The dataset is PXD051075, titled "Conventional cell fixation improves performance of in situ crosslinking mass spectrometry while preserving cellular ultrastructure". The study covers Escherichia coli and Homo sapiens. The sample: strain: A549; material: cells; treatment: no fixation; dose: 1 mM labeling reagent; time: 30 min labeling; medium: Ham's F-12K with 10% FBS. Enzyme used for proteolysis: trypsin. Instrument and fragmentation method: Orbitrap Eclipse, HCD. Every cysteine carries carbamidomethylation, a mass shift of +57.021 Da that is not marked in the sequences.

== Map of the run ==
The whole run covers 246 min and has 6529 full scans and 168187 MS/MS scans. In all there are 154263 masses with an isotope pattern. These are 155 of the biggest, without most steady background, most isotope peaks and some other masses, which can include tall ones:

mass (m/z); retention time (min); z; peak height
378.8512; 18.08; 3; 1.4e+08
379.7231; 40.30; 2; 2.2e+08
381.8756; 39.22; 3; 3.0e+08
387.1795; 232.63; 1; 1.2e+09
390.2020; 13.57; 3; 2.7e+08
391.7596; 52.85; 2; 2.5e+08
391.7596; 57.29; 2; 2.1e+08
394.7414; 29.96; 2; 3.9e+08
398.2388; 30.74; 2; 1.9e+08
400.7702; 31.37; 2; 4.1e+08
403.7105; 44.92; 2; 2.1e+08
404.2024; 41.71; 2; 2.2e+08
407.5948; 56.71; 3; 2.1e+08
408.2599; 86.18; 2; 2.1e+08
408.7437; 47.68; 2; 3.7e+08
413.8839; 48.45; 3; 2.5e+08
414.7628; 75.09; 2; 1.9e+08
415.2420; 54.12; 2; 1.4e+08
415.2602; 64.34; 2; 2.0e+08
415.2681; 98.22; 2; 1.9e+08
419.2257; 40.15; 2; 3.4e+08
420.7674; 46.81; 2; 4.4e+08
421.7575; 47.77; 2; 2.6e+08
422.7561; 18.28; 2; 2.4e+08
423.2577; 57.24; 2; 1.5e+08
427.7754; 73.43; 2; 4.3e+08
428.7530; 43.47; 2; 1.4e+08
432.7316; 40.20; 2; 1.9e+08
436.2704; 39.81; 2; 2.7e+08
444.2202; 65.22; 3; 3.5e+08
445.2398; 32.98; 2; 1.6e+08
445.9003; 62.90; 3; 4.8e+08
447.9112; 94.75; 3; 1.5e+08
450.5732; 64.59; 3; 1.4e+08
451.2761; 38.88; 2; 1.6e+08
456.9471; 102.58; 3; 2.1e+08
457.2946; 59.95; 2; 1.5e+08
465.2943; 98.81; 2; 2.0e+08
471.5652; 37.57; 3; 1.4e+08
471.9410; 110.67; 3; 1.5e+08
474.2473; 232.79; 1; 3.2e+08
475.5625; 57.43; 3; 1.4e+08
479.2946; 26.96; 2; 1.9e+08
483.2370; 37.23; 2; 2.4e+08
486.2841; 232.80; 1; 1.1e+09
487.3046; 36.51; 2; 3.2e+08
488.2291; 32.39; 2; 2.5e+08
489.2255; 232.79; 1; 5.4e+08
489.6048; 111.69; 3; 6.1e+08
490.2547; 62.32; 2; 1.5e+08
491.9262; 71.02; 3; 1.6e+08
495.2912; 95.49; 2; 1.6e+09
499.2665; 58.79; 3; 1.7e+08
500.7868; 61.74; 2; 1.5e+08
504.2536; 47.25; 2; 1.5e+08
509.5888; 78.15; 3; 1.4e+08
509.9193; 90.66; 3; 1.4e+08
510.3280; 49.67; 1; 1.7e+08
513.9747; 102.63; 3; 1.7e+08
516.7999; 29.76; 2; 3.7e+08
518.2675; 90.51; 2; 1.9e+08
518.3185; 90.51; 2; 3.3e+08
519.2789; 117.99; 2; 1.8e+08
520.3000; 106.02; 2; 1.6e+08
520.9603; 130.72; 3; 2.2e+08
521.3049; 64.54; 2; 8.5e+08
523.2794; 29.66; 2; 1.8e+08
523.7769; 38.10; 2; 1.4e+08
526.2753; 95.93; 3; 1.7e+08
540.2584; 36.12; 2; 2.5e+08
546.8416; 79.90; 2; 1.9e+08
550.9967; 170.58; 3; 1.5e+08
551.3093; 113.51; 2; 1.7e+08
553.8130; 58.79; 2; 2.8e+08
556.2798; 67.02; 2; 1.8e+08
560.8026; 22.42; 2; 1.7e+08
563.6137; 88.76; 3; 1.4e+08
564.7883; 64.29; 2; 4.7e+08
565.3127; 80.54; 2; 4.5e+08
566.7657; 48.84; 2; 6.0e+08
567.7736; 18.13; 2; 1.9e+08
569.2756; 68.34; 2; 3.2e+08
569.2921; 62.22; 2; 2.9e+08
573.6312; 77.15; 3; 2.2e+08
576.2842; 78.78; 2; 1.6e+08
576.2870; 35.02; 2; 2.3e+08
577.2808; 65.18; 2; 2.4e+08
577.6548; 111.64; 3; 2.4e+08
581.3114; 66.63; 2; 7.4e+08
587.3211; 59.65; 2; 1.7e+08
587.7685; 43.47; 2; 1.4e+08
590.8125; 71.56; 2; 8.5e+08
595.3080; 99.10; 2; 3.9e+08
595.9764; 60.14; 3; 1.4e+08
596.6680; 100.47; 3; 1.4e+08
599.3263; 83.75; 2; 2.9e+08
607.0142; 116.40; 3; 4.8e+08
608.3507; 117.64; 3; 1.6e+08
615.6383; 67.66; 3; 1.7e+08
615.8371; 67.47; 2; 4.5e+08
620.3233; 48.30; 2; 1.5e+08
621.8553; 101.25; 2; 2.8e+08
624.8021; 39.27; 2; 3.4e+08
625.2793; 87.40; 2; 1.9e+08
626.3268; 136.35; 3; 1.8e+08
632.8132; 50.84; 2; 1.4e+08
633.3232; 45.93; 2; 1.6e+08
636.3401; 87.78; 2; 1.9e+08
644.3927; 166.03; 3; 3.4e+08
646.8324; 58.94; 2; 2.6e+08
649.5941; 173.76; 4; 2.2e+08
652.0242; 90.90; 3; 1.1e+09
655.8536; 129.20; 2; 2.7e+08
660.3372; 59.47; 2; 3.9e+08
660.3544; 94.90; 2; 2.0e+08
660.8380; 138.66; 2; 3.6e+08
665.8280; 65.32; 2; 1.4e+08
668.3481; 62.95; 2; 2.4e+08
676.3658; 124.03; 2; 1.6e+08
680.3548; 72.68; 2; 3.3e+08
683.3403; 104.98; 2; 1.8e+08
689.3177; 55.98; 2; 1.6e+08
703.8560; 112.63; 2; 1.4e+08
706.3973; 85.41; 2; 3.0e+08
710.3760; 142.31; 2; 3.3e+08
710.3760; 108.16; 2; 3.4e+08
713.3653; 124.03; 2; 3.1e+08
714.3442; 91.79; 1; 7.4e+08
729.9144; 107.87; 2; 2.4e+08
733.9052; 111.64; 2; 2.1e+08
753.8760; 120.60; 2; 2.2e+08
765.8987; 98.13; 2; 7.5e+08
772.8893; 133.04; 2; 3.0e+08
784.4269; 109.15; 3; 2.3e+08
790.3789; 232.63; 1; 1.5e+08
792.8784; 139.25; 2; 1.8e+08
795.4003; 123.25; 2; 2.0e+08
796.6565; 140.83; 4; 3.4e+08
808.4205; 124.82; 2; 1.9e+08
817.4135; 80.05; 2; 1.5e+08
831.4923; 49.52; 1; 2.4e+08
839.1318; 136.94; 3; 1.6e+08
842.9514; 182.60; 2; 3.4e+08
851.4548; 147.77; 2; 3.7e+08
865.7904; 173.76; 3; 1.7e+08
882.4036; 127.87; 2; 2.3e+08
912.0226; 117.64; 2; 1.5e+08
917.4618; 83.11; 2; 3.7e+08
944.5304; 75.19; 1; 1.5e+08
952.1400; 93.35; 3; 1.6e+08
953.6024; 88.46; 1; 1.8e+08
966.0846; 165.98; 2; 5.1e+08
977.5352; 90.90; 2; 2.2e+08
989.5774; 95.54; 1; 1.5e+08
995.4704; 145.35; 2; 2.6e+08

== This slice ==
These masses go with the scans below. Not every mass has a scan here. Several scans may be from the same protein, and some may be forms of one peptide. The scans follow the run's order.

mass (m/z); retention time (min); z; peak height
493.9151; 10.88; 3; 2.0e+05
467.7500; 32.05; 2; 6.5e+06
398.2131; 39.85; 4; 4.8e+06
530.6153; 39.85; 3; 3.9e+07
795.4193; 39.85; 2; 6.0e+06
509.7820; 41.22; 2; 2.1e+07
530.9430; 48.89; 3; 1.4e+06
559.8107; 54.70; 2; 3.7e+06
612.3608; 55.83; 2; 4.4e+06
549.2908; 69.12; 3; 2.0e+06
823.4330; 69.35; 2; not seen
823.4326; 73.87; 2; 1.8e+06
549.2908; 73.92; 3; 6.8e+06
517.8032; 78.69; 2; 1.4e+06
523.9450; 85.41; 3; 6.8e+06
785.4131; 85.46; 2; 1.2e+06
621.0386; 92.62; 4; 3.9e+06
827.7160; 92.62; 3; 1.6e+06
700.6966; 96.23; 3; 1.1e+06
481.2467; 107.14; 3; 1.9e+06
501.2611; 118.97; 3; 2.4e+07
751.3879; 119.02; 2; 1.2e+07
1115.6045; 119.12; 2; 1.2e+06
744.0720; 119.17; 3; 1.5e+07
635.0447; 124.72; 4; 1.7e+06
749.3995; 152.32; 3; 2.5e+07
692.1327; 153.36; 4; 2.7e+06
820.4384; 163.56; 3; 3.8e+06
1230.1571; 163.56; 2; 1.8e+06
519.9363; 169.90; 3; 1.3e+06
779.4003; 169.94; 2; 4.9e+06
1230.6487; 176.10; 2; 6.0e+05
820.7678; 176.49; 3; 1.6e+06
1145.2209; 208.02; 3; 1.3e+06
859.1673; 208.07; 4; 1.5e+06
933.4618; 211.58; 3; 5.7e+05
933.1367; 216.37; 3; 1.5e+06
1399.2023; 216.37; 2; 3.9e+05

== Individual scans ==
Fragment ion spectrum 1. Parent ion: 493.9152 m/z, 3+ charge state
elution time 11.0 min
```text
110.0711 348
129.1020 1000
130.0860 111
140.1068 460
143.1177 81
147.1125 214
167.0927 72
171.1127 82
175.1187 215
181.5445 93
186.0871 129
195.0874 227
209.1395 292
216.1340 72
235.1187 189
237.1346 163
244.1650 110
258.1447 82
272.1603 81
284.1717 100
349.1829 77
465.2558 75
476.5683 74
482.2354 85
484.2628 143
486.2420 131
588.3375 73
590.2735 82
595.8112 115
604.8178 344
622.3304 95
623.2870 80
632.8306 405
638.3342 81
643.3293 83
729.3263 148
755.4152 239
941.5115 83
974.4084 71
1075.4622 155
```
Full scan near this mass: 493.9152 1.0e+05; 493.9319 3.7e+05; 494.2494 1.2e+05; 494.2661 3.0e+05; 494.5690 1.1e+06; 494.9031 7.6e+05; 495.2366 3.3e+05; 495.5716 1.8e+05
Best candidate: GHGSEASVSK[Propionyl]HTAR, probability 40%; alternatively other, probability 60%
Peaks accounted for: 175.1187 -> y1, 484.2628 -> y4, 755.4152 -> y6, 941.5115 -> y8, 643.3293 -> y12++, 195.0874 -> b2, 167.0927 -> a2, 258.1447 -> internal ASV, 110.0711 -> immonium H

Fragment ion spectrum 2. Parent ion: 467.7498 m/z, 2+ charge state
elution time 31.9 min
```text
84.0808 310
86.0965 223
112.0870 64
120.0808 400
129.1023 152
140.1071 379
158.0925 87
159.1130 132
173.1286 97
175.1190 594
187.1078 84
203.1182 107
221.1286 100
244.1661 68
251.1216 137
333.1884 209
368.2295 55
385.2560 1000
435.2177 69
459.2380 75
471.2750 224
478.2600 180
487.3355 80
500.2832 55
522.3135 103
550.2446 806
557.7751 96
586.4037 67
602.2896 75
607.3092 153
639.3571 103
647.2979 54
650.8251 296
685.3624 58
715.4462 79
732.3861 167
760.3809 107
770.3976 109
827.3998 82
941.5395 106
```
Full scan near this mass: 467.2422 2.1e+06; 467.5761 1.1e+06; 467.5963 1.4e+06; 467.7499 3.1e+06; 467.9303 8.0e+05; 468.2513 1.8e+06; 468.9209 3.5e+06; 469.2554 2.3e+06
Best candidate: FMRDPIR, probability 95%
Peaks accounted for: 175.1190 -> y1, 385.2560 -> y3, 500.2832 -> y4, 435.2177 -> b3, 550.2446 -> b4, 647.2979 -> b5, 760.3809 -> b6, 158.0925 -> y1-NH3, 368.2295 -> y3-NH3, 639.3571 -> y5-NH3, 770.3976 -> y6-NH3, 251.1216 -> a2, 732.3861 -> a6, 459.2380 -> prec-NH3++, 86.0965 -> immonium L/I, 112.0870 -> immonium R-NH3, 120.0808 -> immonium F

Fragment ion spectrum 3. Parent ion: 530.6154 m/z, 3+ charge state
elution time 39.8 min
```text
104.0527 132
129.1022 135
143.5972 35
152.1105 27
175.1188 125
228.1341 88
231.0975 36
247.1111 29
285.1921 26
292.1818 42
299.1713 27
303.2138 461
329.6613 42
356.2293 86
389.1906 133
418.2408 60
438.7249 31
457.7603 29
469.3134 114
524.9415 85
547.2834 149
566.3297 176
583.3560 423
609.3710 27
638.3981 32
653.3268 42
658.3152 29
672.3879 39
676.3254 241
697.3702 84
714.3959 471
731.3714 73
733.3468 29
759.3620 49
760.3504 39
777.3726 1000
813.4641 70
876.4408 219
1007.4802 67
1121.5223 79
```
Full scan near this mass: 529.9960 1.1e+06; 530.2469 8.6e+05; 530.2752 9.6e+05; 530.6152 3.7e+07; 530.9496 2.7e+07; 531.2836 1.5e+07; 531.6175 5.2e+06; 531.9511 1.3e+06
Best candidate: KGVAINMVTEEDKR, probability 99%
Peaks accounted for: 175.1188 -> y1, 303.2138 -> y2, 152.1105 -> y2++, 418.2408 -> y3, 547.2834 -> y4, 676.3254 -> y5, 777.3726 -> y6, 389.1906 -> y6++, 876.4408 -> y7, 438.7249 -> y7++, 1007.4802 -> y8, 1121.5223 -> y9, 653.3268 -> y11++, 731.3714 -> y13++, 285.1921 -> b3, 356.2293 -> b4, 469.3134 -> b5, 583.3560 -> b6, 292.1818 -> b6++, 714.3959 -> b7, 813.4641 -> b8, 457.7603 -> b9++, 143.5972 -> y2-NH3++, 658.3152 -> y5-H2O, 329.6613 -> y5-H2O++, 759.3620 -> y6-H2O, 760.3504 -> y6-NH3, 566.3297 -> b6-NH3, 697.3702 -> b7-NH3, 524.9415 -> prec-NH3+++, 228.1341 -> internal IN, 231.0975 -> internal TE, 299.1713 -> internal AIN, 104.0527 -> immonium M

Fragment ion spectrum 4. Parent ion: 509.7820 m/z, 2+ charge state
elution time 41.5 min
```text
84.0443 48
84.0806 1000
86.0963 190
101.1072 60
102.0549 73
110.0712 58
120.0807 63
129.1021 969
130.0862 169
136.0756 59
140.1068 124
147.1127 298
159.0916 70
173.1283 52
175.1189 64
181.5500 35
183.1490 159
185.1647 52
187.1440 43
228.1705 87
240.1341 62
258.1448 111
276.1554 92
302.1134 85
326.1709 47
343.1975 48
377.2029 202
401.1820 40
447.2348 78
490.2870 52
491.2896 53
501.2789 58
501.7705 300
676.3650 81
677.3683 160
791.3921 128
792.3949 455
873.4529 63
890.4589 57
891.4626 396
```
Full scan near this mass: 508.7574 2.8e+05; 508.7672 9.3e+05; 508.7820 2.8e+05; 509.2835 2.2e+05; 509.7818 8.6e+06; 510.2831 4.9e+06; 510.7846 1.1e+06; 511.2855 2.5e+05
Best candidate: KVDWLTEK, probability 99%
Peaks accounted for: 147.1127 -> y1, 276.1554 -> y2, 377.2029 -> y3, 490.2870 -> y4, 676.3650 -> y5, 791.3921 -> y6, 890.4589 -> y7, 228.1705 -> b2, 343.1975 -> b3, 129.1021 -> y1-H2O, 130.0862 -> y1-NH3, 258.1448 -> y2-H2O, 326.1709 -> b3-NH3, 101.1072 -> a1, 401.1820 -> internal VDW, 84.0443 -> immonium E-H2O, 84.0806 -> immonium K-NH3, 86.0963 -> immonium L/I, 102.0549 -> immonium E, 159.0916 -> immonium W

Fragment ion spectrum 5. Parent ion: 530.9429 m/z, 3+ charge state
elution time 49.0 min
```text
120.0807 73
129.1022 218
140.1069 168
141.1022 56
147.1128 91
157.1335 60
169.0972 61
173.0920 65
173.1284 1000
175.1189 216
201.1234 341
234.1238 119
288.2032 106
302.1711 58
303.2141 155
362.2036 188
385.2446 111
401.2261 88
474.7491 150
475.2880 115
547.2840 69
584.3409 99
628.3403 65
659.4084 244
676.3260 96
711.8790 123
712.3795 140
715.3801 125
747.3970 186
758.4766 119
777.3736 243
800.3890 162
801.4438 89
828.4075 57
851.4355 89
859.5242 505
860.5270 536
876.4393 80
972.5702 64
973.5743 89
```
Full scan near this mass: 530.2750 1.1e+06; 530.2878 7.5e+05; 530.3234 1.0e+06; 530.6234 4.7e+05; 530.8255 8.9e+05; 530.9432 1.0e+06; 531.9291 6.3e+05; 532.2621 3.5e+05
Against scan 3, the neutral mass is about 0.98 Da heavier. Shared peaks include that scan's y1, y2, y4, y5, y6 and y7. Shifted by that mass: that scan's b6 to 584.3409, b7 to 715.3801.
Best candidate: KGVAIN[Deamidated]MVTEEDKR, probability 90%
Peaks accounted for: 175.1189 -> y1, 303.2141 -> y2, 547.2840 -> y4, 676.3260 -> y5, 777.3736 -> y6, 876.4393 -> y7, 584.3409 -> b6, 715.3801 -> b7, 169.0972 -> b2-NH3

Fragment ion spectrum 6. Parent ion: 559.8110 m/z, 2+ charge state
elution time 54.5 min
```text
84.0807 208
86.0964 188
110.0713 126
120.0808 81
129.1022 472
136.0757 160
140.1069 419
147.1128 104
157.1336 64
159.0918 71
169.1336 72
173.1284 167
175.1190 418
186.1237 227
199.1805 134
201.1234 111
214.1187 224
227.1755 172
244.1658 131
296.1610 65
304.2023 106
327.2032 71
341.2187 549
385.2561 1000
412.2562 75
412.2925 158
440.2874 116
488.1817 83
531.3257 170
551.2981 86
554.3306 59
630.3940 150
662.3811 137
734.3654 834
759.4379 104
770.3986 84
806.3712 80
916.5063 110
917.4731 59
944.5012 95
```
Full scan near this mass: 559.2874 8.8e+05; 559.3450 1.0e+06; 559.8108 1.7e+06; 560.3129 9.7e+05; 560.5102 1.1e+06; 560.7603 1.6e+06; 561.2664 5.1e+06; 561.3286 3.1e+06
Best candidate: no peptide assigned

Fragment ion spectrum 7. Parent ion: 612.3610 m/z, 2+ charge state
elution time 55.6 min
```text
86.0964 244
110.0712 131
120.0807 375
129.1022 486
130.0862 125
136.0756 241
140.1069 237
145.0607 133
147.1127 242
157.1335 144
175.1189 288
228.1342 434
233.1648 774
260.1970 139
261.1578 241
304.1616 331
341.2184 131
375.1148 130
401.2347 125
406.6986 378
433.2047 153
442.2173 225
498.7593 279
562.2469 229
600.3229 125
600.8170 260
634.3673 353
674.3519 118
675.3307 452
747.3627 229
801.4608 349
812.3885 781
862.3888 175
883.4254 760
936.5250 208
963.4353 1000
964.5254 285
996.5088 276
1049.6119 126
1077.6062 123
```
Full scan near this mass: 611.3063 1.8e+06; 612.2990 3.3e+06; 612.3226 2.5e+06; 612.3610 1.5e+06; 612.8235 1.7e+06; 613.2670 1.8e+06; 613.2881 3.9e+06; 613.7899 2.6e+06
Best candidate: RYLSPK[Propionyl]YIK, probability 35%; alternatively other, probability 65%
Peaks accounted for: 147.1127 -> y1, 260.1970 -> y2, 801.4608 -> b6, 401.2347 -> b6++, 964.5254 -> b7, 1077.6062 -> b8, 129.1022 -> y1-H2O, 130.0862 -> y1-NH3, 1049.6119 -> y8-H2O, 936.5250 -> a7, 86.0964 -> immonium L/I, 136.0756 -> immonium Y

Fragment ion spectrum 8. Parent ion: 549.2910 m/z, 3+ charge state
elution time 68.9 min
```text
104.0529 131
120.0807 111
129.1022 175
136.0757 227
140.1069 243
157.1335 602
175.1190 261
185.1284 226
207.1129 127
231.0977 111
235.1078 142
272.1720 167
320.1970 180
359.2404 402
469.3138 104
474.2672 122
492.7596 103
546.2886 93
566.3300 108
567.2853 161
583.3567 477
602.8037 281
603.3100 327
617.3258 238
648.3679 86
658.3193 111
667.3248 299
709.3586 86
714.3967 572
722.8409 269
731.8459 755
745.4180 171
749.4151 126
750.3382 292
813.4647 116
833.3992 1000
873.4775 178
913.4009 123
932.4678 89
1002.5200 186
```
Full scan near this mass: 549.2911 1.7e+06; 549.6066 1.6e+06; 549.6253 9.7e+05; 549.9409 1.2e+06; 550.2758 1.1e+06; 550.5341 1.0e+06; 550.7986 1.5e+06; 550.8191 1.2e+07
Compared with scan 3, the neutral mass is about 56.03 Da heavier. The peaks in common include scan 3's b5, b6, b7, b8 and y1. Moved by the same mass: scan 3's y2 to 359.2404, y3 to 474.2672, y4 to 603.3100, y6 to 833.3992, y7 to 932.4678.
Best candidate: KGVAINMVTEEDK[Propionyl]R, probability 90%
Peaks accounted for: 175.1190 -> y1, 359.2404 -> y2, 474.2672 -> y3, 603.3100 -> y4, 833.3992 -> y6, 932.4678 -> y7, 469.3138 -> b5, 583.3567 -> b6, 714.3967 -> b7, 813.4647 -> b8, 566.3300 -> b6-NH3, 104.0529 -> immonium M

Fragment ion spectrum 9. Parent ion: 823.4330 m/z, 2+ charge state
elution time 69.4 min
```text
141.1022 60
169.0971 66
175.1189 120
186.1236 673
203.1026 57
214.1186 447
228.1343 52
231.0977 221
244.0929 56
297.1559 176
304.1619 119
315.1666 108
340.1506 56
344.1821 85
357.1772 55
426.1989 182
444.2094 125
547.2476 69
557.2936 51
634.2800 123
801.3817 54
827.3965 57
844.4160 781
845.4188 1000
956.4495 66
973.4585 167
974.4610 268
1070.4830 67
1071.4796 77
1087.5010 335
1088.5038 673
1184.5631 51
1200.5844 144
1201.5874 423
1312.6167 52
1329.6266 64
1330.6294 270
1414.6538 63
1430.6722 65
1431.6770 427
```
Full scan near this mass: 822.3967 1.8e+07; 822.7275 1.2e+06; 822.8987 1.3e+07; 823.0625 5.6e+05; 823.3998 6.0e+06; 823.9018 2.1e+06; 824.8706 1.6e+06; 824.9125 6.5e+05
Best candidate: unassigned

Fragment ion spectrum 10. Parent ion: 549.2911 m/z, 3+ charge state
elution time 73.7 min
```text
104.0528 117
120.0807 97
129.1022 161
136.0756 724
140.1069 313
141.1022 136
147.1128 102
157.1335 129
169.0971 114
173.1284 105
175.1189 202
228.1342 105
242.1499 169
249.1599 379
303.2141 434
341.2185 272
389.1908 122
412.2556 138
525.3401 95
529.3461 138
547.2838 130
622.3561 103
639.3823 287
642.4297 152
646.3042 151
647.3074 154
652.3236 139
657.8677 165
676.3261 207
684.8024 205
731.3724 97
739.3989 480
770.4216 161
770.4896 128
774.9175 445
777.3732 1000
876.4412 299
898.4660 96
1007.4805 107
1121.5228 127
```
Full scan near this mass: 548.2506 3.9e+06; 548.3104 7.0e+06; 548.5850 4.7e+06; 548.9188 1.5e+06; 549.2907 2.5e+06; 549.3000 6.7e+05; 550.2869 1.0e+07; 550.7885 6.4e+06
Compared with scan 3, the neutral mass is about 56.03 Da heavier. Shared peaks include that scan's y4, y5, y6, y6++, y7, y8, y9 and y13++. Shifted by that mass: that scan's b3 to 341.2185, b4 to 412.2556, b5 to 525.3401, b6 to 639.3823, b7 to 770.4216.
Best candidate: [Propionyl]-KGVAINMVTEEDKR, probability 75%; alternatively K[Propionyl]GVAINMVTEEDKR, probability 10%
Peaks accounted for under the best match: 175.1189 -> y1, 303.2141 -> y2, 547.2838 -> y4, 676.3261 -> y5, 777.3732 -> y6, 389.1908 -> y6++, 876.4412 -> y7, 1007.4805 -> y8, 1121.5228 -> y9, 731.3724 -> y13++, 242.1499 -> b2, 341.2185 -> b3, 412.2556 -> b4, 525.3401 -> b5, 639.3823 -> b6, 770.4216 -> b7, 622.3561 -> b6-NH3, 157.1335 -> a1, 228.1342 -> internal IN, 104.0528 -> immonium M

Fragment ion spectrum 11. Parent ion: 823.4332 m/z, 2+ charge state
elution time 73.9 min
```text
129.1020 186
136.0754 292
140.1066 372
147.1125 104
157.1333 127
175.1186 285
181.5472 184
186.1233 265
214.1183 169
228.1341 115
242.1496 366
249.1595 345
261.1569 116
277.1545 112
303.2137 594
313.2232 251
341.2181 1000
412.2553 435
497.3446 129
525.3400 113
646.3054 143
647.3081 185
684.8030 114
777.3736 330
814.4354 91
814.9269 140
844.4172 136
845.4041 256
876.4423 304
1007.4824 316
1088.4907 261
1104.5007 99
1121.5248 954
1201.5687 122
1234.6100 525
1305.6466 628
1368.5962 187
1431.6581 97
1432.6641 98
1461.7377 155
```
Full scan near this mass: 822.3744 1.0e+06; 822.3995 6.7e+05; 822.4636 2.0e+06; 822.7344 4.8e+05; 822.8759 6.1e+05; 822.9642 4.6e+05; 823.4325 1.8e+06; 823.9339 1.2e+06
Compared with scan 3, this peptide measures about 56.03 Da heavier. Shared peaks include scan 3's y1, y2, y6, y7, y8 and y9. Moved by the same mass: scan 3's b3 to 341.2181, b4 to 412.2553, b5 to 525.3400.
Best candidate: K[Propionyl]GVAINMVTEEDKR, probability 90%
Peaks accounted for: 175.1186 -> y1, 303.2137 -> y2, 777.3736 -> y6, 876.4423 -> y7, 1007.4824 -> y8, 1121.5248 -> y9, 1234.6100 -> y10, 1305.6466 -> y11, 1461.7377 -> y13, 242.1496 -> b2, 341.2181 -> b3, 412.2553 -> b4, 525.3400 -> b5, 1104.5007 -> y9-NH3, 157.1333 -> a1, 313.2232 -> a3, 497.3446 -> a5, 814.9269 -> prec-NH3++, 228.1341 -> internal IN

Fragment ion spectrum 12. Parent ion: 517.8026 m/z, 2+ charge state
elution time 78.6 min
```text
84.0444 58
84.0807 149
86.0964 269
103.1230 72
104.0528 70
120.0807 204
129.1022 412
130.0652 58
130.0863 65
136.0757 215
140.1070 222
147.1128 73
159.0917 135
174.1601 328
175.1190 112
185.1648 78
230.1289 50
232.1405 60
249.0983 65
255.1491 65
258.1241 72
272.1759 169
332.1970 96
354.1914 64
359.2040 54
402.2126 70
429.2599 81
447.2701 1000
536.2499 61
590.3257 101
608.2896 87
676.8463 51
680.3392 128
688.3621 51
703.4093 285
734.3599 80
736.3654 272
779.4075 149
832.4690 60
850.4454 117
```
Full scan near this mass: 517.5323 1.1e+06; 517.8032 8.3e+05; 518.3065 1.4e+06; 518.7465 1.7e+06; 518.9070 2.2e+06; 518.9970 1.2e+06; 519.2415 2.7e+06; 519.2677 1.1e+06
Best candidate: FK[Propionyl]LQSLSR, probability 40%; alternatively other, probability 60%
Peaks accounted for: 175.1190 -> y1, 590.3257 -> y5, 703.4093 -> y6, 332.1970 -> b2, 84.0444 -> immonium Q-NH3, 86.0964 -> immonium L/I, 120.0807 -> immonium F

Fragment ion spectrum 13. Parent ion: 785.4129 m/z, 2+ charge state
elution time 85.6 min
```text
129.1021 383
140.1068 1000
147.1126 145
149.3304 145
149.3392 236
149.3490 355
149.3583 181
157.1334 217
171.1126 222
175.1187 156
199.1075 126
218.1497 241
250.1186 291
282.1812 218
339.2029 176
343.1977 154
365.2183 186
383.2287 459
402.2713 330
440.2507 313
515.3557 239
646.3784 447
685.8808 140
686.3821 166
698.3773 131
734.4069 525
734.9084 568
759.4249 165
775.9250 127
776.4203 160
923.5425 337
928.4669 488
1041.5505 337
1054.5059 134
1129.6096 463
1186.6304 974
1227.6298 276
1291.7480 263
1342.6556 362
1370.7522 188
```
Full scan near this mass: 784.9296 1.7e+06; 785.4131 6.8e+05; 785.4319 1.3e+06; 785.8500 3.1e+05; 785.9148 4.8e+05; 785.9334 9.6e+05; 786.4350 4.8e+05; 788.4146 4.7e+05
Compared with scan 4, the neutral mass is about 551.26 Da heavier. The peaks in common include scan 4's b3. Shifted by that mass: scan 4's y1 to 698.3773 (y5 here), y3 to 928.4669 (y7 here), y4 to 1041.5505 (y8 here), y5 to 1227.6298 (y9 here), y6 to 1342.6556 (y10 here).
Best candidate: KVDWLTEK[Propionyl]MHAR, probability 85%; alternatively other, probability 15%
Peaks accounted for: 175.1187 -> y1, 698.3773 -> y5, 928.4669 -> y7, 1041.5505 -> y8, 1227.6298 -> y9, 1342.6556 -> y10, 343.1977 -> b3

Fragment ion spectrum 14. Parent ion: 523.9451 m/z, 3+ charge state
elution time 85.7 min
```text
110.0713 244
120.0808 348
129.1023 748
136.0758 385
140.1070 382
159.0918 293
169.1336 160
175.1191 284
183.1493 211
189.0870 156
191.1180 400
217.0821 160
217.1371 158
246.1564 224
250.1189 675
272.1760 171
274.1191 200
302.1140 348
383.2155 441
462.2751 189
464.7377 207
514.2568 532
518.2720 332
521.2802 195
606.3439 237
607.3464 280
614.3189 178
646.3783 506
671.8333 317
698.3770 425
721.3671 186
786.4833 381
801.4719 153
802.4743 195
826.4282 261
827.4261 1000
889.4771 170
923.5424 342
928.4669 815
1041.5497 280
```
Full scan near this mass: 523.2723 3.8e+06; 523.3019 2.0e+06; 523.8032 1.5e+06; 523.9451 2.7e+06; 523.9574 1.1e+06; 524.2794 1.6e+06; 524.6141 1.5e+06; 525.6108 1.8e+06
The same neutral mass as scan 13, in a different charge state and at about the same time. Shared peaks include that scan's y1, y5, y7 and y8.
Best candidate: KVDWLTEK[Propionyl]MHAR, probability 90%
Peaks accounted for: 175.1191 -> y1, 246.1564 -> y2, 383.2155 -> y3, 514.2568 -> y4, 698.3770 -> y5, 827.4261 -> y6, 928.4669 -> y7, 464.7377 -> y7++, 1041.5497 -> y8, 521.2802 -> y8++, 614.3189 -> y9++, 671.8333 -> y10++, 721.3671 -> y11++, 518.2720 -> prec-NH3+++, 274.1191 -> internal DW-CO, 302.1140 -> internal DW, 110.0713 -> immonium H, 159.0918 -> immonium W

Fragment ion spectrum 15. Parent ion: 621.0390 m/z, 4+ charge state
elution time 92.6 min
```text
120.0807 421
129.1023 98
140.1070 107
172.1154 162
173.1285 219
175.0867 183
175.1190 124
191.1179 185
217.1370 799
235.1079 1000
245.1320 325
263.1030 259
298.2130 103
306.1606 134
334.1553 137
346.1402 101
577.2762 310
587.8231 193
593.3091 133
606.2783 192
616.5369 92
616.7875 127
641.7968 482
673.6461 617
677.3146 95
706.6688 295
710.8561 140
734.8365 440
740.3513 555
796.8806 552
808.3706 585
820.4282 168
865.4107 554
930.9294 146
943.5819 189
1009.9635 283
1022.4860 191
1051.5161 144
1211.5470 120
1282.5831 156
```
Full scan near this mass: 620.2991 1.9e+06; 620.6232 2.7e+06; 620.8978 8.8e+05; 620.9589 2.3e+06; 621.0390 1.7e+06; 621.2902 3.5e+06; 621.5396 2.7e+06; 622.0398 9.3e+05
Best candidate: DFTVSAMHGDMDQKERDVIMR, probability 99%
Peaks accounted for: 175.1190 -> y1, 306.1606 -> y2, 587.8231 -> y9++, 710.8561 -> y11++, 796.8806 -> y13++, 865.4107 -> y14++, 577.2762 -> y14+++, 930.9294 -> y15++, 1009.9635 -> y17++, 673.6461 -> y17+++, 706.6688 -> y18+++, 740.3513 -> y19+++, 263.1030 -> b2, 346.1402 -> b3-H2O, 235.1079 -> a2, 616.5369 -> prec-H2O++++, 616.7875 -> prec-NH3++++, 217.1370 -> internal IM-CO, 245.1320 -> internal IM, 120.0807 -> immonium F

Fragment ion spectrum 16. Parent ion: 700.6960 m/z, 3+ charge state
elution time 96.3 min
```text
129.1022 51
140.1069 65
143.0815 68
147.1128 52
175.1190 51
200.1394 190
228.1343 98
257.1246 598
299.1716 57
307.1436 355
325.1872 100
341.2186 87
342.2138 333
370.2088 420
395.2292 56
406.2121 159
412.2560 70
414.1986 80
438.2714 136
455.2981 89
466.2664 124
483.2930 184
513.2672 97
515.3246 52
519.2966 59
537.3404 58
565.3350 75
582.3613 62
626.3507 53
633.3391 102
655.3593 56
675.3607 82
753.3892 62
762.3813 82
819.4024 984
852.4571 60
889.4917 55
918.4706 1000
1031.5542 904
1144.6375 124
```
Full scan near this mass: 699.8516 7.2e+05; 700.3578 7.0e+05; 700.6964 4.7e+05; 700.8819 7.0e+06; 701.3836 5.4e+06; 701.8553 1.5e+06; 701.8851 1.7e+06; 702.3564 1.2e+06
Best candidate: IRGEEPAVTEETLCVGLAR, probability 90%
Peaks accounted for: 175.1190 -> y1, 515.3246 -> y5, 675.3607 -> y6, 889.4917 -> y8, 753.3892 -> b7, 852.4571 -> b8, 342.2138 -> y3-NH3
Probably co-isolated: AANILVGENLVCK (2+), giving 143.0815 -> b2, 147.1128 -> y1, 257.1246 -> b3, 307.1436 -> y2, 370.2088 -> b4, 406.2121 -> y3, 483.2930 -> b5, 519.2966 -> y4, 582.3613 -> b6, 633.3391 -> y5, 762.3813 -> y6, 819.4024 -> y7, 918.4706 -> y8, 1031.5542 -> y9, 1144.6375 -> y10

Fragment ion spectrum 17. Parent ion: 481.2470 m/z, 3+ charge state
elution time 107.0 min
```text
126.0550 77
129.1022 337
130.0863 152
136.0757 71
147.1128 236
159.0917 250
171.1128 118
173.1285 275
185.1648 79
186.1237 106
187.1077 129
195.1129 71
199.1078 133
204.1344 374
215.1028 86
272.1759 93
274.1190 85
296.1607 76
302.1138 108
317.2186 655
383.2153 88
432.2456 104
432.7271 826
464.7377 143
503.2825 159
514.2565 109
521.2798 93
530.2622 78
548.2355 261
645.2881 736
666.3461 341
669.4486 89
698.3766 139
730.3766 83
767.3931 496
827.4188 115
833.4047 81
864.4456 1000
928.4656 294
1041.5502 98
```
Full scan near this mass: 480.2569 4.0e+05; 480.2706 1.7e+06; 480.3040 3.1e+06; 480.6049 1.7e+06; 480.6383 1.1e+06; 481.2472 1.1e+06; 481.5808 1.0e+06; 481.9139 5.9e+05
Compared with scan 13, this peptide measures about 128.09 Da lighter. Recurring here: scan 13's y5 and y8. Moved by the same mass: scan 13's b3 to 215.1028 (b2 here).
Best candidate: VDWLTEK[Propionyl]MHAR, probability 75%; alternatively other, probability 25%
Peaks accounted for: 383.2153 -> y3, 698.3766 -> y5, 827.4188 -> y6, 1041.5502 -> y8, 521.2798 -> y8++, 215.1028 -> b2, 464.7377 -> b7++, 530.2622 -> b8++, 187.1077 -> a2, 159.0917 -> immonium W

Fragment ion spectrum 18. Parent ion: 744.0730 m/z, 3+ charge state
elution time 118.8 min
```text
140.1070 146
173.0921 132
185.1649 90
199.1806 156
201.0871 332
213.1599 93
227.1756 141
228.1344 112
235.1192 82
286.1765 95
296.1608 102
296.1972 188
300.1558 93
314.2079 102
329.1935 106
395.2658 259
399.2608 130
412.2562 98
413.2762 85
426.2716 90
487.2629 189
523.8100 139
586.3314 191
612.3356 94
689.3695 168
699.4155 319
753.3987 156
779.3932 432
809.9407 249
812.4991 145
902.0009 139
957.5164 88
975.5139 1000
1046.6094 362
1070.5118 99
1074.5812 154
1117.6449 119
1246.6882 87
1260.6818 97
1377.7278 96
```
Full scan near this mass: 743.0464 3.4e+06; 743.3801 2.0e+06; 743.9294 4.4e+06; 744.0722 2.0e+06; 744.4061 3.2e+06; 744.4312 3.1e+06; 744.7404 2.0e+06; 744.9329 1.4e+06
Best candidate: AEVQK[Propionyl]LQMEAPHIIVGTPGR, probability 90%
Peaks accounted for: 329.1935 -> y3, 487.2629 -> y5, 586.3314 -> y6, 699.4155 -> y7, 812.4991 -> y8, 1046.6094 -> y10, 523.8100 -> y10++, 1117.6449 -> y11, 1246.6882 -> y12, 1377.7278 -> y13, 689.3695 -> y13++, 753.3987 -> y14++, 809.9407 -> y15++, 902.0009 -> y16++, 201.0871 -> b2, 300.1558 -> b3, 612.3356 -> b5, 957.5164 -> y17-NH3++, 173.0921 -> a2, 185.1649 -> internal IV-CO, 199.1806 -> internal II-CO, 213.1599 -> internal IV, 227.1756 -> internal II, 228.1344 -> internal VQ, 235.1192 -> internal PH, 412.2562 -> internal VQK[Propionyl], 426.2716 -> internal QK[Propionyl]L

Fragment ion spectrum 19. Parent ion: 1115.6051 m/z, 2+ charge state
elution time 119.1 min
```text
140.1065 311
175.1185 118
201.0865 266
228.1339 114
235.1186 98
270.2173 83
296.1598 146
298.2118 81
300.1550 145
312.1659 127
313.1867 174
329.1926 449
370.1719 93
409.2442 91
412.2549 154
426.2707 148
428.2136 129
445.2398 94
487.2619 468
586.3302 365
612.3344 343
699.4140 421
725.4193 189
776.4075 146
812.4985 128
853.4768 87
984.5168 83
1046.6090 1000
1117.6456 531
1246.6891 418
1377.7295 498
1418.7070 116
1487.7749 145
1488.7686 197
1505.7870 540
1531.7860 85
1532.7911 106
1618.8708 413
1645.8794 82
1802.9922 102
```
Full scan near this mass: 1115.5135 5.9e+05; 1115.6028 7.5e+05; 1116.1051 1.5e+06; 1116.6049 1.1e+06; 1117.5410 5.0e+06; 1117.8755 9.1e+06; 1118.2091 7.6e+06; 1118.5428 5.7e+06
Same neutral mass as scan 18, in a different charge state and at about the same time. Shared peaks include scan 18's y5, y6, y7, y8, y10, y11, y12 and y13.
Best candidate: AEVQK[Propionyl]LQMEAPHIIVGTPGR, probability 90%
Peaks accounted for: 175.1185 -> y1, 329.1926 -> y3, 487.2619 -> y5, 586.3302 -> y6, 699.4140 -> y7, 812.4985 -> y8, 1046.6090 -> y10, 1117.6456 -> y11, 1246.6891 -> y12, 1377.7295 -> y13, 1505.7870 -> y14, 1618.8708 -> y15, 1802.9922 -> y16, 201.0865 -> b2, 300.1550 -> b3, 428.2136 -> b4, 612.3344 -> b5, 725.4193 -> b6, 853.4768 -> b7, 984.5168 -> b8, 1418.7070 -> b12, 1531.7860 -> b13, 312.1659 -> y3-NH3, 1487.7749 -> y14-H2O, 1488.7686 -> y14-NH3, 228.1339 -> internal VQ, 235.1186 -> internal PH, 270.2173 -> internal K[Propionyl]L-CO, 298.2118 -> internal K[Propionyl]L, 313.1867 -> internal QK[Propionyl], 412.2549 -> internal VQK[Propionyl], 426.2707 -> internal QK[Propionyl]L, 1532.7911 -> b13 isotope

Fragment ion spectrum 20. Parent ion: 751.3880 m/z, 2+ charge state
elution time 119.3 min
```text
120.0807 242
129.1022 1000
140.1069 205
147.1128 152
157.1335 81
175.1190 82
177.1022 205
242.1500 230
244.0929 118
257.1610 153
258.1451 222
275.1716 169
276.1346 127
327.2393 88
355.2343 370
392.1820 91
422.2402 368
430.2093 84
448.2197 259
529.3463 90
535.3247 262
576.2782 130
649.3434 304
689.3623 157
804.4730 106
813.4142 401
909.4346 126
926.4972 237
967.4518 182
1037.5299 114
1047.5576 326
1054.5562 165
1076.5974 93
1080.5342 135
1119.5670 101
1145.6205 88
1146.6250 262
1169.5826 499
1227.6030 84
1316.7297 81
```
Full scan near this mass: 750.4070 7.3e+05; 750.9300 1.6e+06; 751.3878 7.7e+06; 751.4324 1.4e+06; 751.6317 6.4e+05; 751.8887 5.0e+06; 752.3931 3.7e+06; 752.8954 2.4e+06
Best candidate: GFKDQIYDIFQK, probability 99%
Peaks accounted for: 147.1128 -> y1, 275.1716 -> y2, 422.2402 -> y3, 535.3247 -> y4, 813.4142 -> y6, 926.4972 -> y7, 1054.5562 -> y8, 1169.5826 -> y9, 649.3434 -> y10++, 448.2197 -> b4, 576.2782 -> b5, 689.3623 -> b6, 967.4518 -> b8, 1080.5342 -> b9, 1227.6030 -> b10, 129.1022 -> y1-H2O, 257.1610 -> y2-H2O, 258.1451 -> y2-NH3, 1037.5299 -> y8-NH3, 430.2093 -> b4-H2O, 177.1022 -> a2, 242.1500 -> internal QI, 244.0929 -> internal DQ, 276.1346 -> internal FQ, 392.1820 -> internal IYD, 120.0807 -> immonium F

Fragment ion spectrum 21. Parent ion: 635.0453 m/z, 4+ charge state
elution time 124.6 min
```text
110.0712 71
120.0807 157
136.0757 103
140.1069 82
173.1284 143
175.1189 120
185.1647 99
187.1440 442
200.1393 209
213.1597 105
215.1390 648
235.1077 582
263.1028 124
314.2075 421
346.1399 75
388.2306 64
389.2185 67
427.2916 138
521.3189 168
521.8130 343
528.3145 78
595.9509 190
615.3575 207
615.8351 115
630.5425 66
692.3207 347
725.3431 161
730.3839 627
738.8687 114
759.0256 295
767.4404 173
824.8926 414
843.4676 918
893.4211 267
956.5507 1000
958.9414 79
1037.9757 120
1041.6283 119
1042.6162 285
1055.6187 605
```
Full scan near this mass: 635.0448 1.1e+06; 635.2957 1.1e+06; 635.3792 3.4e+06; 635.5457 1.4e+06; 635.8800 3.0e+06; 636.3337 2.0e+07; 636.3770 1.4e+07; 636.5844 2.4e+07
Best candidate: DFTVSAMHGDMDQK[Propionyl]ERDVIMR, probability 35%; alternatively other, probability 65%
Peaks accounted for: 175.1189 -> y1, 615.8351 -> y9++, 738.8687 -> y11++, 824.8926 -> y13++, 893.4211 -> y14++, 595.9509 -> y14+++, 958.9414 -> y15++, 1037.9757 -> y17++, 692.3207 -> y17+++, 725.3431 -> y18+++, 759.0256 -> y19+++, 263.1028 -> b2, 346.1399 -> b3-H2O, 235.1077 -> a2, 630.5425 -> prec-H2O++++, 110.0712 -> immonium H, 120.0807 -> immonium F

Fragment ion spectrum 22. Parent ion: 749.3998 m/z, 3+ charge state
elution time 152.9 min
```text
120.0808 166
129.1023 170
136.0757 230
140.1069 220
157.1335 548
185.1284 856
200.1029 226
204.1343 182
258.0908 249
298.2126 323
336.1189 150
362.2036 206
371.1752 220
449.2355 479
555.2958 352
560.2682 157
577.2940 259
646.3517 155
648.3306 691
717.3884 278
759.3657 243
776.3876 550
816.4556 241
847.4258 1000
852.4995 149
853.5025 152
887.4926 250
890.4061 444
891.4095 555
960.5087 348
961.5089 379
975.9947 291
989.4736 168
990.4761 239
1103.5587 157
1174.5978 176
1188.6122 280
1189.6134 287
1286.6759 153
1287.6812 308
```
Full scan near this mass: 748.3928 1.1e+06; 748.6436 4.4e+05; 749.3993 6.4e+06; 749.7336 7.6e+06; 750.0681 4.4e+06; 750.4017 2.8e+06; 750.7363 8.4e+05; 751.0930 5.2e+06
Best candidate: AILPCIK[Propionyl]GYDVIAQAQSGTGK, probability 65%; alternatively AIIPCIK[Propionyl]GYDVIAQAQSGTGK, probability 20%
Peaks accounted for under the best match: 204.1343 -> y2, 362.2036 -> y4, 449.2355 -> y5, 577.2940 -> y6, 648.3306 -> y7, 776.3876 -> y8, 847.4258 -> y9, 960.5087 -> y10, 1174.5978 -> y12, 185.1284 -> b2, 298.2126 -> b3, 555.2958 -> b5, 852.4995 -> b7, 1286.6759 -> b11, 129.1023 -> y1-H2O, 560.2682 -> y6-NH3, 759.3657 -> y8-NH3, 157.1335 -> a2, 200.1029 -> internal AQ, 258.0908 -> internal PC, 336.1189 -> internal GYD, 371.1752 -> internal LPC, 136.0757 -> immonium Y, 853.5025 -> b7 isotope, 961.5089 -> y10 isotope

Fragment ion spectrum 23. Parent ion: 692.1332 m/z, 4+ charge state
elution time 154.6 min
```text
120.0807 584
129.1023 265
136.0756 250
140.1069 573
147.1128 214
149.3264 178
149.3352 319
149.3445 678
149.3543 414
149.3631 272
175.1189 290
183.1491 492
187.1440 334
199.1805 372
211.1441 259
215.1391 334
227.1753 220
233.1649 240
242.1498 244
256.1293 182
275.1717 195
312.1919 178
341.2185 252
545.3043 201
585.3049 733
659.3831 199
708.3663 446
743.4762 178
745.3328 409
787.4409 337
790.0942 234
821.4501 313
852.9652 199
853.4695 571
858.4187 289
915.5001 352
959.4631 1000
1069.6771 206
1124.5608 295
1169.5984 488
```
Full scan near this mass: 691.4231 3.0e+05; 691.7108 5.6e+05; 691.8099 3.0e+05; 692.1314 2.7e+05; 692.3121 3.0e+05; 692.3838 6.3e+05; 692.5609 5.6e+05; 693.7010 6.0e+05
Best candidate: unknown
Seems to contain ions of: LTPITIFMEYR (2+), giving 175.1189 -> y1, 215.1391 -> b2, 312.1919 -> b3, 745.3328 -> y5, 858.4187 -> y6, 959.4631 -> y7, 1169.5984 -> y9

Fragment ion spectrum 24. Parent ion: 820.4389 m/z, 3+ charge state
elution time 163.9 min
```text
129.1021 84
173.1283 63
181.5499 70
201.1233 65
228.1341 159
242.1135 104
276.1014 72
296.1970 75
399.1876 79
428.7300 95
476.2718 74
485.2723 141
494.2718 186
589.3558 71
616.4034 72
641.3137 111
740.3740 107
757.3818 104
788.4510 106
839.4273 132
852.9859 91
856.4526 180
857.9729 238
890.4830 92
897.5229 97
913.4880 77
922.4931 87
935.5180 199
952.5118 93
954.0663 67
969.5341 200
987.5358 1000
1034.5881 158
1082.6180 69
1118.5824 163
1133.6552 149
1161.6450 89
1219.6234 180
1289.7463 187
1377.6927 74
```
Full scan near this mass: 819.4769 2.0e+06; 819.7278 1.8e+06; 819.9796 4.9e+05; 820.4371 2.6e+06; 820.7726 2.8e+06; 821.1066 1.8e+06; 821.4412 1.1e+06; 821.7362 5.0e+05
Best candidate: LNSNTQVVLLSATMPSDVLEVTK, probability 99%
Peaks accounted for: 476.2718 -> y4, 589.3558 -> y5, 890.4830 -> y8, 987.5358 -> y9, 494.2718 -> y9++, 1118.5824 -> y10, 1219.6234 -> y11, 1377.6927 -> y13, 228.1341 -> b2, 757.3818 -> b7, 856.4526 -> b8, 969.5341 -> b9, 1082.6180 -> b10, 129.1021 -> y1-H2O, 839.4273 -> b8-NH3, 952.5118 -> b9-NH3, 173.1283 -> internal LS-CO, 201.1233 -> internal LS, 399.1876 -> internal PSDV, 641.3137 -> internal PSDVLE

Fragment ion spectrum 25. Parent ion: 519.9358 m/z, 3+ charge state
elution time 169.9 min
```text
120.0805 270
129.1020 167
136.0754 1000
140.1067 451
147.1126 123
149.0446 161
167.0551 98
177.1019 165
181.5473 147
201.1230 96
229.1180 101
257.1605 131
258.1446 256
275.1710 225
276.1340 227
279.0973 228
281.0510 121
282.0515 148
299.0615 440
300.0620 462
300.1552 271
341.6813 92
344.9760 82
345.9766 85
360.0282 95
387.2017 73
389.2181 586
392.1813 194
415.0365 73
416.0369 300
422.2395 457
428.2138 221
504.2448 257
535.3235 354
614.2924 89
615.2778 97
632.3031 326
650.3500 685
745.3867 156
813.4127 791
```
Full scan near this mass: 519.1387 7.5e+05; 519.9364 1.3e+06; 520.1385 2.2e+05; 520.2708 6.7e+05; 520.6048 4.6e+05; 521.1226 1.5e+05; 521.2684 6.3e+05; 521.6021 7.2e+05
Relative to scan 20, this peptide measures about 56.02 Da heavier. Shared peaks include scan 20's y1, y2, y3, y4 and y6. Shifted by that mass: that scan's b4 to 504.2448, b5 to 632.3031, b6 to 745.3867.
Best candidate: GFK[Propionyl]DQIYDIFQK, probability 85%; alternatively other, probability 15%
Peaks accounted for: 147.1126 -> y1, 275.1710 -> y2, 422.2395 -> y3, 535.3235 -> y4, 650.3500 -> y5, 813.4127 -> y6, 389.2181 -> b3, 504.2448 -> b4, 632.3031 -> b5, 745.3867 -> b6, 129.1020 -> y1-H2O, 257.1605 -> y2-H2O, 258.1446 -> y2-NH3, 614.2924 -> b5-H2O, 615.2778 -> b5-NH3, 177.1019 -> a2, 201.1230 -> internal DI-CO, 229.1180 -> internal DI, 276.1340 -> internal FQ, 279.0973 -> internal YD, 300.1552 -> internal K[Propionyl]D, 392.1813 -> internal IYD, 428.2138 -> internal K[Propionyl]DQ, 120.0805 -> immonium F, 136.0754 -> immonium Y

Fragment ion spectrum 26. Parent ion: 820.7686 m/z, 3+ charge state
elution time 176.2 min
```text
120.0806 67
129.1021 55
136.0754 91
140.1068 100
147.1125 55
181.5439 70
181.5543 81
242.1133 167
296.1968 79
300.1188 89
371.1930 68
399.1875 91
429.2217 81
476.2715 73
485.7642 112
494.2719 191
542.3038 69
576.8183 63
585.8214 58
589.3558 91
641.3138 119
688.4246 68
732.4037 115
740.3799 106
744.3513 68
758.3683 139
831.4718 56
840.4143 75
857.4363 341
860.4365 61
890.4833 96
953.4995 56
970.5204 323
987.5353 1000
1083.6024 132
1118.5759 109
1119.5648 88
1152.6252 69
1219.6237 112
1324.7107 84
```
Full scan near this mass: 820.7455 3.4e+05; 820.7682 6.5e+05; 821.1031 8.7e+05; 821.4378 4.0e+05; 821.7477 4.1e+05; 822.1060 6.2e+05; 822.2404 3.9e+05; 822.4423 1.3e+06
Relative to scan 24, the neutral mass is about 0.99 Da heavier. The peaks in common include that scan's y4, y5, y8, y9, y9++, y10 and y11. Shifted by that mass: scan 24's b7 to 758.3683, b8 to 857.4363, b9 to 970.5204, b10 to 1083.6024.
Best candidate: LN[Deamidated]SNTQVVLLSATMPSDVLEVTK, probability 55%; alternatively LNSN[Deamidated]TQVVLLSATMPSDVLEVTK, probability 35%
Peaks accounted for under the best match: 147.1125 -> y1, 476.2715 -> y4, 589.3558 -> y5, 688.4246 -> y6, 890.4833 -> y8, 987.5353 -> y9, 494.2719 -> y9++, 1118.5759 -> y10, 1219.6237 -> y11, 758.3683 -> b7, 857.4363 -> b8, 970.5204 -> b9, 1083.6024 -> b10, 129.1021 -> y1-H2O, 840.4143 -> b8-NH3, 953.4995 -> b9-NH3, 1152.6252 -> b11-H2O, 1324.7107 -> b13-H2O, 300.1188 -> internal PSD, 399.1875 -> internal PSDV, 641.3138 -> internal PSDVLE

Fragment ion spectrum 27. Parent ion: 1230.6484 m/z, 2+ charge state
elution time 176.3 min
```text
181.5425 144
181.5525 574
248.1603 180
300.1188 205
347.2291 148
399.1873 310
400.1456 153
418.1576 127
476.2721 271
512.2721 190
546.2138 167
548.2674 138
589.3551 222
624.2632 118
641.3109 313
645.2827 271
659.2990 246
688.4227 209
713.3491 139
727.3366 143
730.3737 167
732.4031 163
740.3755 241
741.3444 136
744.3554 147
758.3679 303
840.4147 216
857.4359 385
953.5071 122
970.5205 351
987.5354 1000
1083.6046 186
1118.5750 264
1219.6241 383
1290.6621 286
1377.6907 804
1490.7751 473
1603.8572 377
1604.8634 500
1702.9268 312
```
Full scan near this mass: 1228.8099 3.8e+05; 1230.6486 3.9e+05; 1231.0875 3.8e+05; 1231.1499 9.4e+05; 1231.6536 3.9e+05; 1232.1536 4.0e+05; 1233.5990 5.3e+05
Relative to scan 24, this peptide measures about 0.99 Da heavier. The peaks in common include scan 24's y4, y5, y9, y10, y11 and y13. Moved by the same mass: scan 24's b7 to 758.3679, b8 to 857.4359, b9 to 970.5205, b10 to 1083.6046.
Best candidate: LN[Deamidated]SNTQVVLLSATMPSDVLEVTK, probability 55%; alternatively LNSN[Deamidated]TQVVLLSATMPSDVLEVTK, probability 40%
Peaks accounted for under the best match: 248.1603 -> y2, 347.2291 -> y3, 476.2721 -> y4, 589.3551 -> y5, 688.4227 -> y6, 987.5354 -> y9, 1118.5750 -> y10, 1219.6241 -> y11, 1290.6621 -> y12, 1377.6907 -> y13, 1490.7751 -> y14, 1603.8572 -> y15, 1702.9268 -> y16, 659.2990 -> b6, 758.3679 -> b7, 857.4359 -> b8, 970.5205 -> b9, 1083.6046 -> b10, 741.3444 -> b7-NH3, 840.4147 -> b8-NH3, 730.3737 -> a7, 300.1188 -> internal PSD, 399.1873 -> internal PSDV, 418.1576 -> internal N[Deamidated]SNT, 512.2721 -> internal PSDVL, 641.3109 -> internal PSDVLE, 1604.8634 -> y15 isotope

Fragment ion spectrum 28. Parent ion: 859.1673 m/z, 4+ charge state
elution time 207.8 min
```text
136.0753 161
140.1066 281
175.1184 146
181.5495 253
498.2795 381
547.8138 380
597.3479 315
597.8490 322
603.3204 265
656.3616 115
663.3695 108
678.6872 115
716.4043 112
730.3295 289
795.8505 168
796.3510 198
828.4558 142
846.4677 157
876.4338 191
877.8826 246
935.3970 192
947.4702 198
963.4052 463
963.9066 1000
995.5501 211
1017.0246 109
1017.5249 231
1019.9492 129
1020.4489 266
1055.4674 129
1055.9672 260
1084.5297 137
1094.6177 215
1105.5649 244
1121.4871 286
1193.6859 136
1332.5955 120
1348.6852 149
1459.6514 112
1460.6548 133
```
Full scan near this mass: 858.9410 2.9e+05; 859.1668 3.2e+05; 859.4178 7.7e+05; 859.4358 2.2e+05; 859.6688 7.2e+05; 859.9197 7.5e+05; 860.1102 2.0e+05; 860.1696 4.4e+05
Best candidate: ELAQQIQK[Propionyl]VVMALGDYMGASCHACIGGTNVR, probability 25%; alternatively other, probability 75%
Peaks accounted for: 175.1184 -> y1, 603.3204 -> y6, 716.4043 -> y7, 876.4338 -> y8, 947.4702 -> y9, 1084.5297 -> y10, 1459.6514 -> y14, 730.3295 -> y14++, 795.8505 -> y15++, 963.4052 -> y18++, 1019.9492 -> y19++, 1055.4674 -> y20++, 995.5501 -> b8, 498.2795 -> b8++, 1094.6177 -> b9, 547.8138 -> b9++, 1193.6859 -> b10, 597.3479 -> b10++, 136.0753 -> immonium Y, 597.8490 -> b10++ isotope, 796.3510 -> y15++ isotope, 963.9066 -> y18++ isotope, 1020.4489 -> y19++ isotope, 1055.9672 -> y20++ isotope, 1460.6548 -> y14 isotope

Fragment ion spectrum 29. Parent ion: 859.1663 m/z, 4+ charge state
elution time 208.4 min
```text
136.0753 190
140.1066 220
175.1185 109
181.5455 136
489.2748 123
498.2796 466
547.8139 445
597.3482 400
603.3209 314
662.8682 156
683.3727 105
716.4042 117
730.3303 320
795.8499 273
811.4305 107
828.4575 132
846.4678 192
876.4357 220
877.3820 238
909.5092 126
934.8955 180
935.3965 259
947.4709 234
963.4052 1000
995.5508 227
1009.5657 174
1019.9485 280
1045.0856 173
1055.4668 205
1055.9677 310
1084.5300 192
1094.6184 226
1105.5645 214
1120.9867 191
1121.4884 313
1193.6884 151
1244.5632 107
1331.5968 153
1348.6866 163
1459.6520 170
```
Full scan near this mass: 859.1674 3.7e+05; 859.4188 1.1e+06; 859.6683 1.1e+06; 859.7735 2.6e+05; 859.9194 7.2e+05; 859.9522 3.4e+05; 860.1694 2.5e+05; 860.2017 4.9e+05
Best candidate: ELAQQIQK[Propionyl]VVMALGDYMGASCHACIGGTNVR, probability 85%; alternatively other, probability 15%
Peaks accounted for: 175.1185 -> y1, 489.2748 -> y4, 603.3209 -> y6, 716.4042 -> y7, 876.4357 -> y8, 947.4709 -> y9, 1084.5300 -> y10, 1244.5632 -> y11, 1331.5968 -> y12, 1459.6520 -> y14, 730.3303 -> y14++, 795.8499 -> y15++, 877.3820 -> y16++, 934.8955 -> y17++, 963.4052 -> y18++, 1019.9485 -> y19++, 1055.4668 -> y20++, 1120.9867 -> y21++, 683.3727 -> b6, 811.4305 -> b7, 995.5508 -> b8, 498.2796 -> b8++, 1094.6184 -> b9, 547.8139 -> b9++, 1193.6884 -> b10, 597.3482 -> b10++, 662.8682 -> b11++, 136.0753 -> immonium Y, 935.3965 -> y17++ isotope, 1055.9677 -> y20++ isotope, 1121.4884 -> y21++ isotope

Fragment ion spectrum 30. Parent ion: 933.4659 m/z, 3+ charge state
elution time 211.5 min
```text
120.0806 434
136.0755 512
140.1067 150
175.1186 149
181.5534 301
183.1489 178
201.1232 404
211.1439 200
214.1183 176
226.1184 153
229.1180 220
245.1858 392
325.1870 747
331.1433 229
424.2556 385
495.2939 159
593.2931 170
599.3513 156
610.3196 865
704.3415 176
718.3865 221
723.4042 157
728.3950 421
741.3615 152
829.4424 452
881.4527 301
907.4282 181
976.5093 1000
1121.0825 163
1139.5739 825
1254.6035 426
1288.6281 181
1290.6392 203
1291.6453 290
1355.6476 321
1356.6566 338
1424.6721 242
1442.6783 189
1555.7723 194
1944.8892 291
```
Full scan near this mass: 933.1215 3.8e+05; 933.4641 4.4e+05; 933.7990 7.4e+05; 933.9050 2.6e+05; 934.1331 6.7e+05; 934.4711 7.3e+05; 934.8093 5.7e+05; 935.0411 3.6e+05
Best candidate: TLRDIETFYN[Deamidated]TSIEEMPLNVADLI, probability 99%
Peaks accounted for: 245.1858 -> y2, 599.3513 -> b5, 728.3950 -> b6, 829.4424 -> b7, 976.5093 -> b8, 1139.5739 -> b9, 1254.6035 -> b10, 1355.6476 -> b11, 1442.6783 -> b12, 1555.7723 -> b13, 907.4282 -> b15++, 1944.8892 -> b16, 1424.6721 -> b12-H2O, 183.1489 -> internal PL-CO, 201.1232 -> internal SI, 211.1439 -> internal PL, 214.1183 -> internal NV, 229.1180 -> internal DI, 325.1870 -> internal PLN, 424.2556 -> internal PLNV, 495.2939 -> internal PLNVA, 610.3196 -> internal PLNVAD, 120.0806 -> immonium F, 136.0755 -> immonium Y, 1356.6566 -> b11 isotope

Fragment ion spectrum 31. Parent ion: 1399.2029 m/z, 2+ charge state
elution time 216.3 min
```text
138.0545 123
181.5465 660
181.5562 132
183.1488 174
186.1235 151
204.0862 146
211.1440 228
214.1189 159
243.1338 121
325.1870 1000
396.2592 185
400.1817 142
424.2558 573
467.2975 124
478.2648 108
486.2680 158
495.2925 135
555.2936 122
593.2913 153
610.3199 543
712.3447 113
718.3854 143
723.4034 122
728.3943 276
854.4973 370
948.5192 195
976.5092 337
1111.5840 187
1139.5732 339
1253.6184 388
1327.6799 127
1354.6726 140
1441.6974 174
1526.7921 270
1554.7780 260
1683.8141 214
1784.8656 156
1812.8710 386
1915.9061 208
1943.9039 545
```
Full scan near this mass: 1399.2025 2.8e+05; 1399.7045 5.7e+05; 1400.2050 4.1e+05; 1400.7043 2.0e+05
Compared with scan 30, the neutral mass is about 0.98 Da lighter. Shared peaks include that scan's b6, b8 and b9. Shifted by that mass: scan 30's b10 to 1253.6184, b11 to 1354.6726, b12 to 1441.6974, b13 to 1554.7780, b16 to 1943.9039.
Best candidate: TLRDIETFYNTSIEEMPLNVADLI, probability 90%
Peaks accounted for: 854.4973 -> y8, 486.2680 -> b4, 728.3943 -> b6, 976.5092 -> b8, 1139.5732 -> b9, 1253.6184 -> b10, 1354.6726 -> b11, 1441.6974 -> b12, 1554.7780 -> b13, 1683.8141 -> b14, 1812.8710 -> b15, 1943.9039 -> b16, 712.3447 -> b12-H2O++, 948.5192 -> a8, 1111.5840 -> a9, 1526.7921 -> a13, 1784.8656 -> a15, 1915.9061 -> a16, 325.1870 -> internal PLN, 400.1817 -> internal NVAD, 424.2558 -> internal PLNV, 495.2925 -> internal PLNVA, 610.3199 -> internal PLNVAD

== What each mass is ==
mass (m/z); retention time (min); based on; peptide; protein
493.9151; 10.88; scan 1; GHGSEASVSK[Propionyl]HTAR (only a guess); LUZP1, if the peptide is right
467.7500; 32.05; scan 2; FMRDPIR; EIF4A1 (or a close relative)
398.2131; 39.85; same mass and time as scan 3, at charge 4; KGVAINMVTEEDKR; EIF4A1
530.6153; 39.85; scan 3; KGVAINMVTEEDKR; EIF4A1
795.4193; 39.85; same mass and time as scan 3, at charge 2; KGVAINMVTEEDKR; EIF4A1
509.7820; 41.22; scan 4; KVDWLTEK; EIF4A1 (or a close relative)
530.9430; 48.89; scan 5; KGVAIN[Deamidated]MVTEEDKR; EIF4A1
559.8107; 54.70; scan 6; not assigned; -
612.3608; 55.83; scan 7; RYLSPK[Propionyl]YIK (only a guess); EIF4A1, if the peptide is right
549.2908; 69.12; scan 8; KGVAINMVTEEDK[Propionyl]R; EIF4A1
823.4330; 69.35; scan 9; not assigned; -
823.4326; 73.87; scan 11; K[Propionyl]GVAINMVTEEDKR; EIF4A1
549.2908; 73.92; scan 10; [Propionyl]-KGVAINMVTEEDKR (site uncertain); EIF4A1
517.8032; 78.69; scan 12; FK[Propionyl]LQSLSR (only a guess); LUZP1, if the peptide is right
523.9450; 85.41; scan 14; KVDWLTEK[Propionyl]MHAR; EIF4A1 (or a close relative)
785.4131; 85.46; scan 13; KVDWLTEK[Propionyl]MHAR; EIF4A1 (or a close relative)
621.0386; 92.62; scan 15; DFTVSAMHGDMDQKERDVIMR; EIF4A1
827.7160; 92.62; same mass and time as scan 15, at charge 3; DFTVSAMHGDMDQKERDVIMR; EIF4A1
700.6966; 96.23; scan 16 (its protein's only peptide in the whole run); IRGEEPAVTEETLCVGLAR; DPH5 (rests on one peptide)
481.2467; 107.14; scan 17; VDWLTEK[Propionyl]MHAR (uncertain); EIF4A1 (or a close relative), if the peptide is right
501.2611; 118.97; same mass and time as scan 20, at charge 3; GFKDQIYDIFQK; EIF4A1
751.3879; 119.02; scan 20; GFKDQIYDIFQK; EIF4A1
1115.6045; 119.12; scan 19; AEVQK[Propionyl]LQMEAPHIIVGTPGR; EIF4A1
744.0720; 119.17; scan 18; AEVQK[Propionyl]LQMEAPHIIVGTPGR; EIF4A1
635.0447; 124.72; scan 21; DFTVSAMHGDMDQK[Propionyl]ERDVIMR (only a guess); EIF4A1, if the peptide is right
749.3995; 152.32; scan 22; AILPCIK[Propionyl]GYDVIAQAQSGTGK (I or L uncertain); EIF4A1 (or a close relative)
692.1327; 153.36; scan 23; not assigned; -
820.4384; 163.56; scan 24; LNSNTQVVLLSATMPSDVLEVTK; EIF4A1
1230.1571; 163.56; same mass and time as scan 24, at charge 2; LNSNTQVVLLSATMPSDVLEVTK; EIF4A1
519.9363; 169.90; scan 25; GFK[Propionyl]DQIYDIFQK; EIF4A1
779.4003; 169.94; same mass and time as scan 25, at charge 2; GFK[Propionyl]DQIYDIFQK; EIF4A1
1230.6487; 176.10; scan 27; LN[Deamidated]SNTQVVLLSATMPSDVLEVTK (site uncertain); EIF4A1
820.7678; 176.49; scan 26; LN[Deamidated]SNTQVVLLSATMPSDVLEVTK (site uncertain); EIF4A1
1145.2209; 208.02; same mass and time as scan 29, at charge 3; ELAQQIQK[Propionyl]VVMALGDYMGASCHACIGGTNVR; EIF4A1
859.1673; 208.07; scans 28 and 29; ELAQQIQK[Propionyl]VVMALGDYMGASCHACIGGTNVR; EIF4A1
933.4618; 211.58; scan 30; TLRDIETFYN[Deamidated]TSIEEMPLNVADLI; EIF4A1
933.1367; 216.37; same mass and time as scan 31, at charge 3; TLRDIETFYNTSIEEMPLNVADLI; EIF4A1
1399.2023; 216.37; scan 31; TLRDIETFYNTSIEEMPLNVADLI; EIF4A1

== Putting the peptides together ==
- Scans 2, 3, 4, 5, 8, 10, 11, 13, 14, 15, 18, 19, 20, 22, 24, 25, 26, 27, 29, 30 and 31: 11 peptides of Eukaryotic initiation factor 4A-I (EIF4A1, P60842). These scans cover residues 62-82, 111-161, 191-225, 227-233, 284-316 and 369-406 of its 406 residues. 4 of the peptides could also come from a close relative. Scans 7, 17, 21 and 28 may belong here too.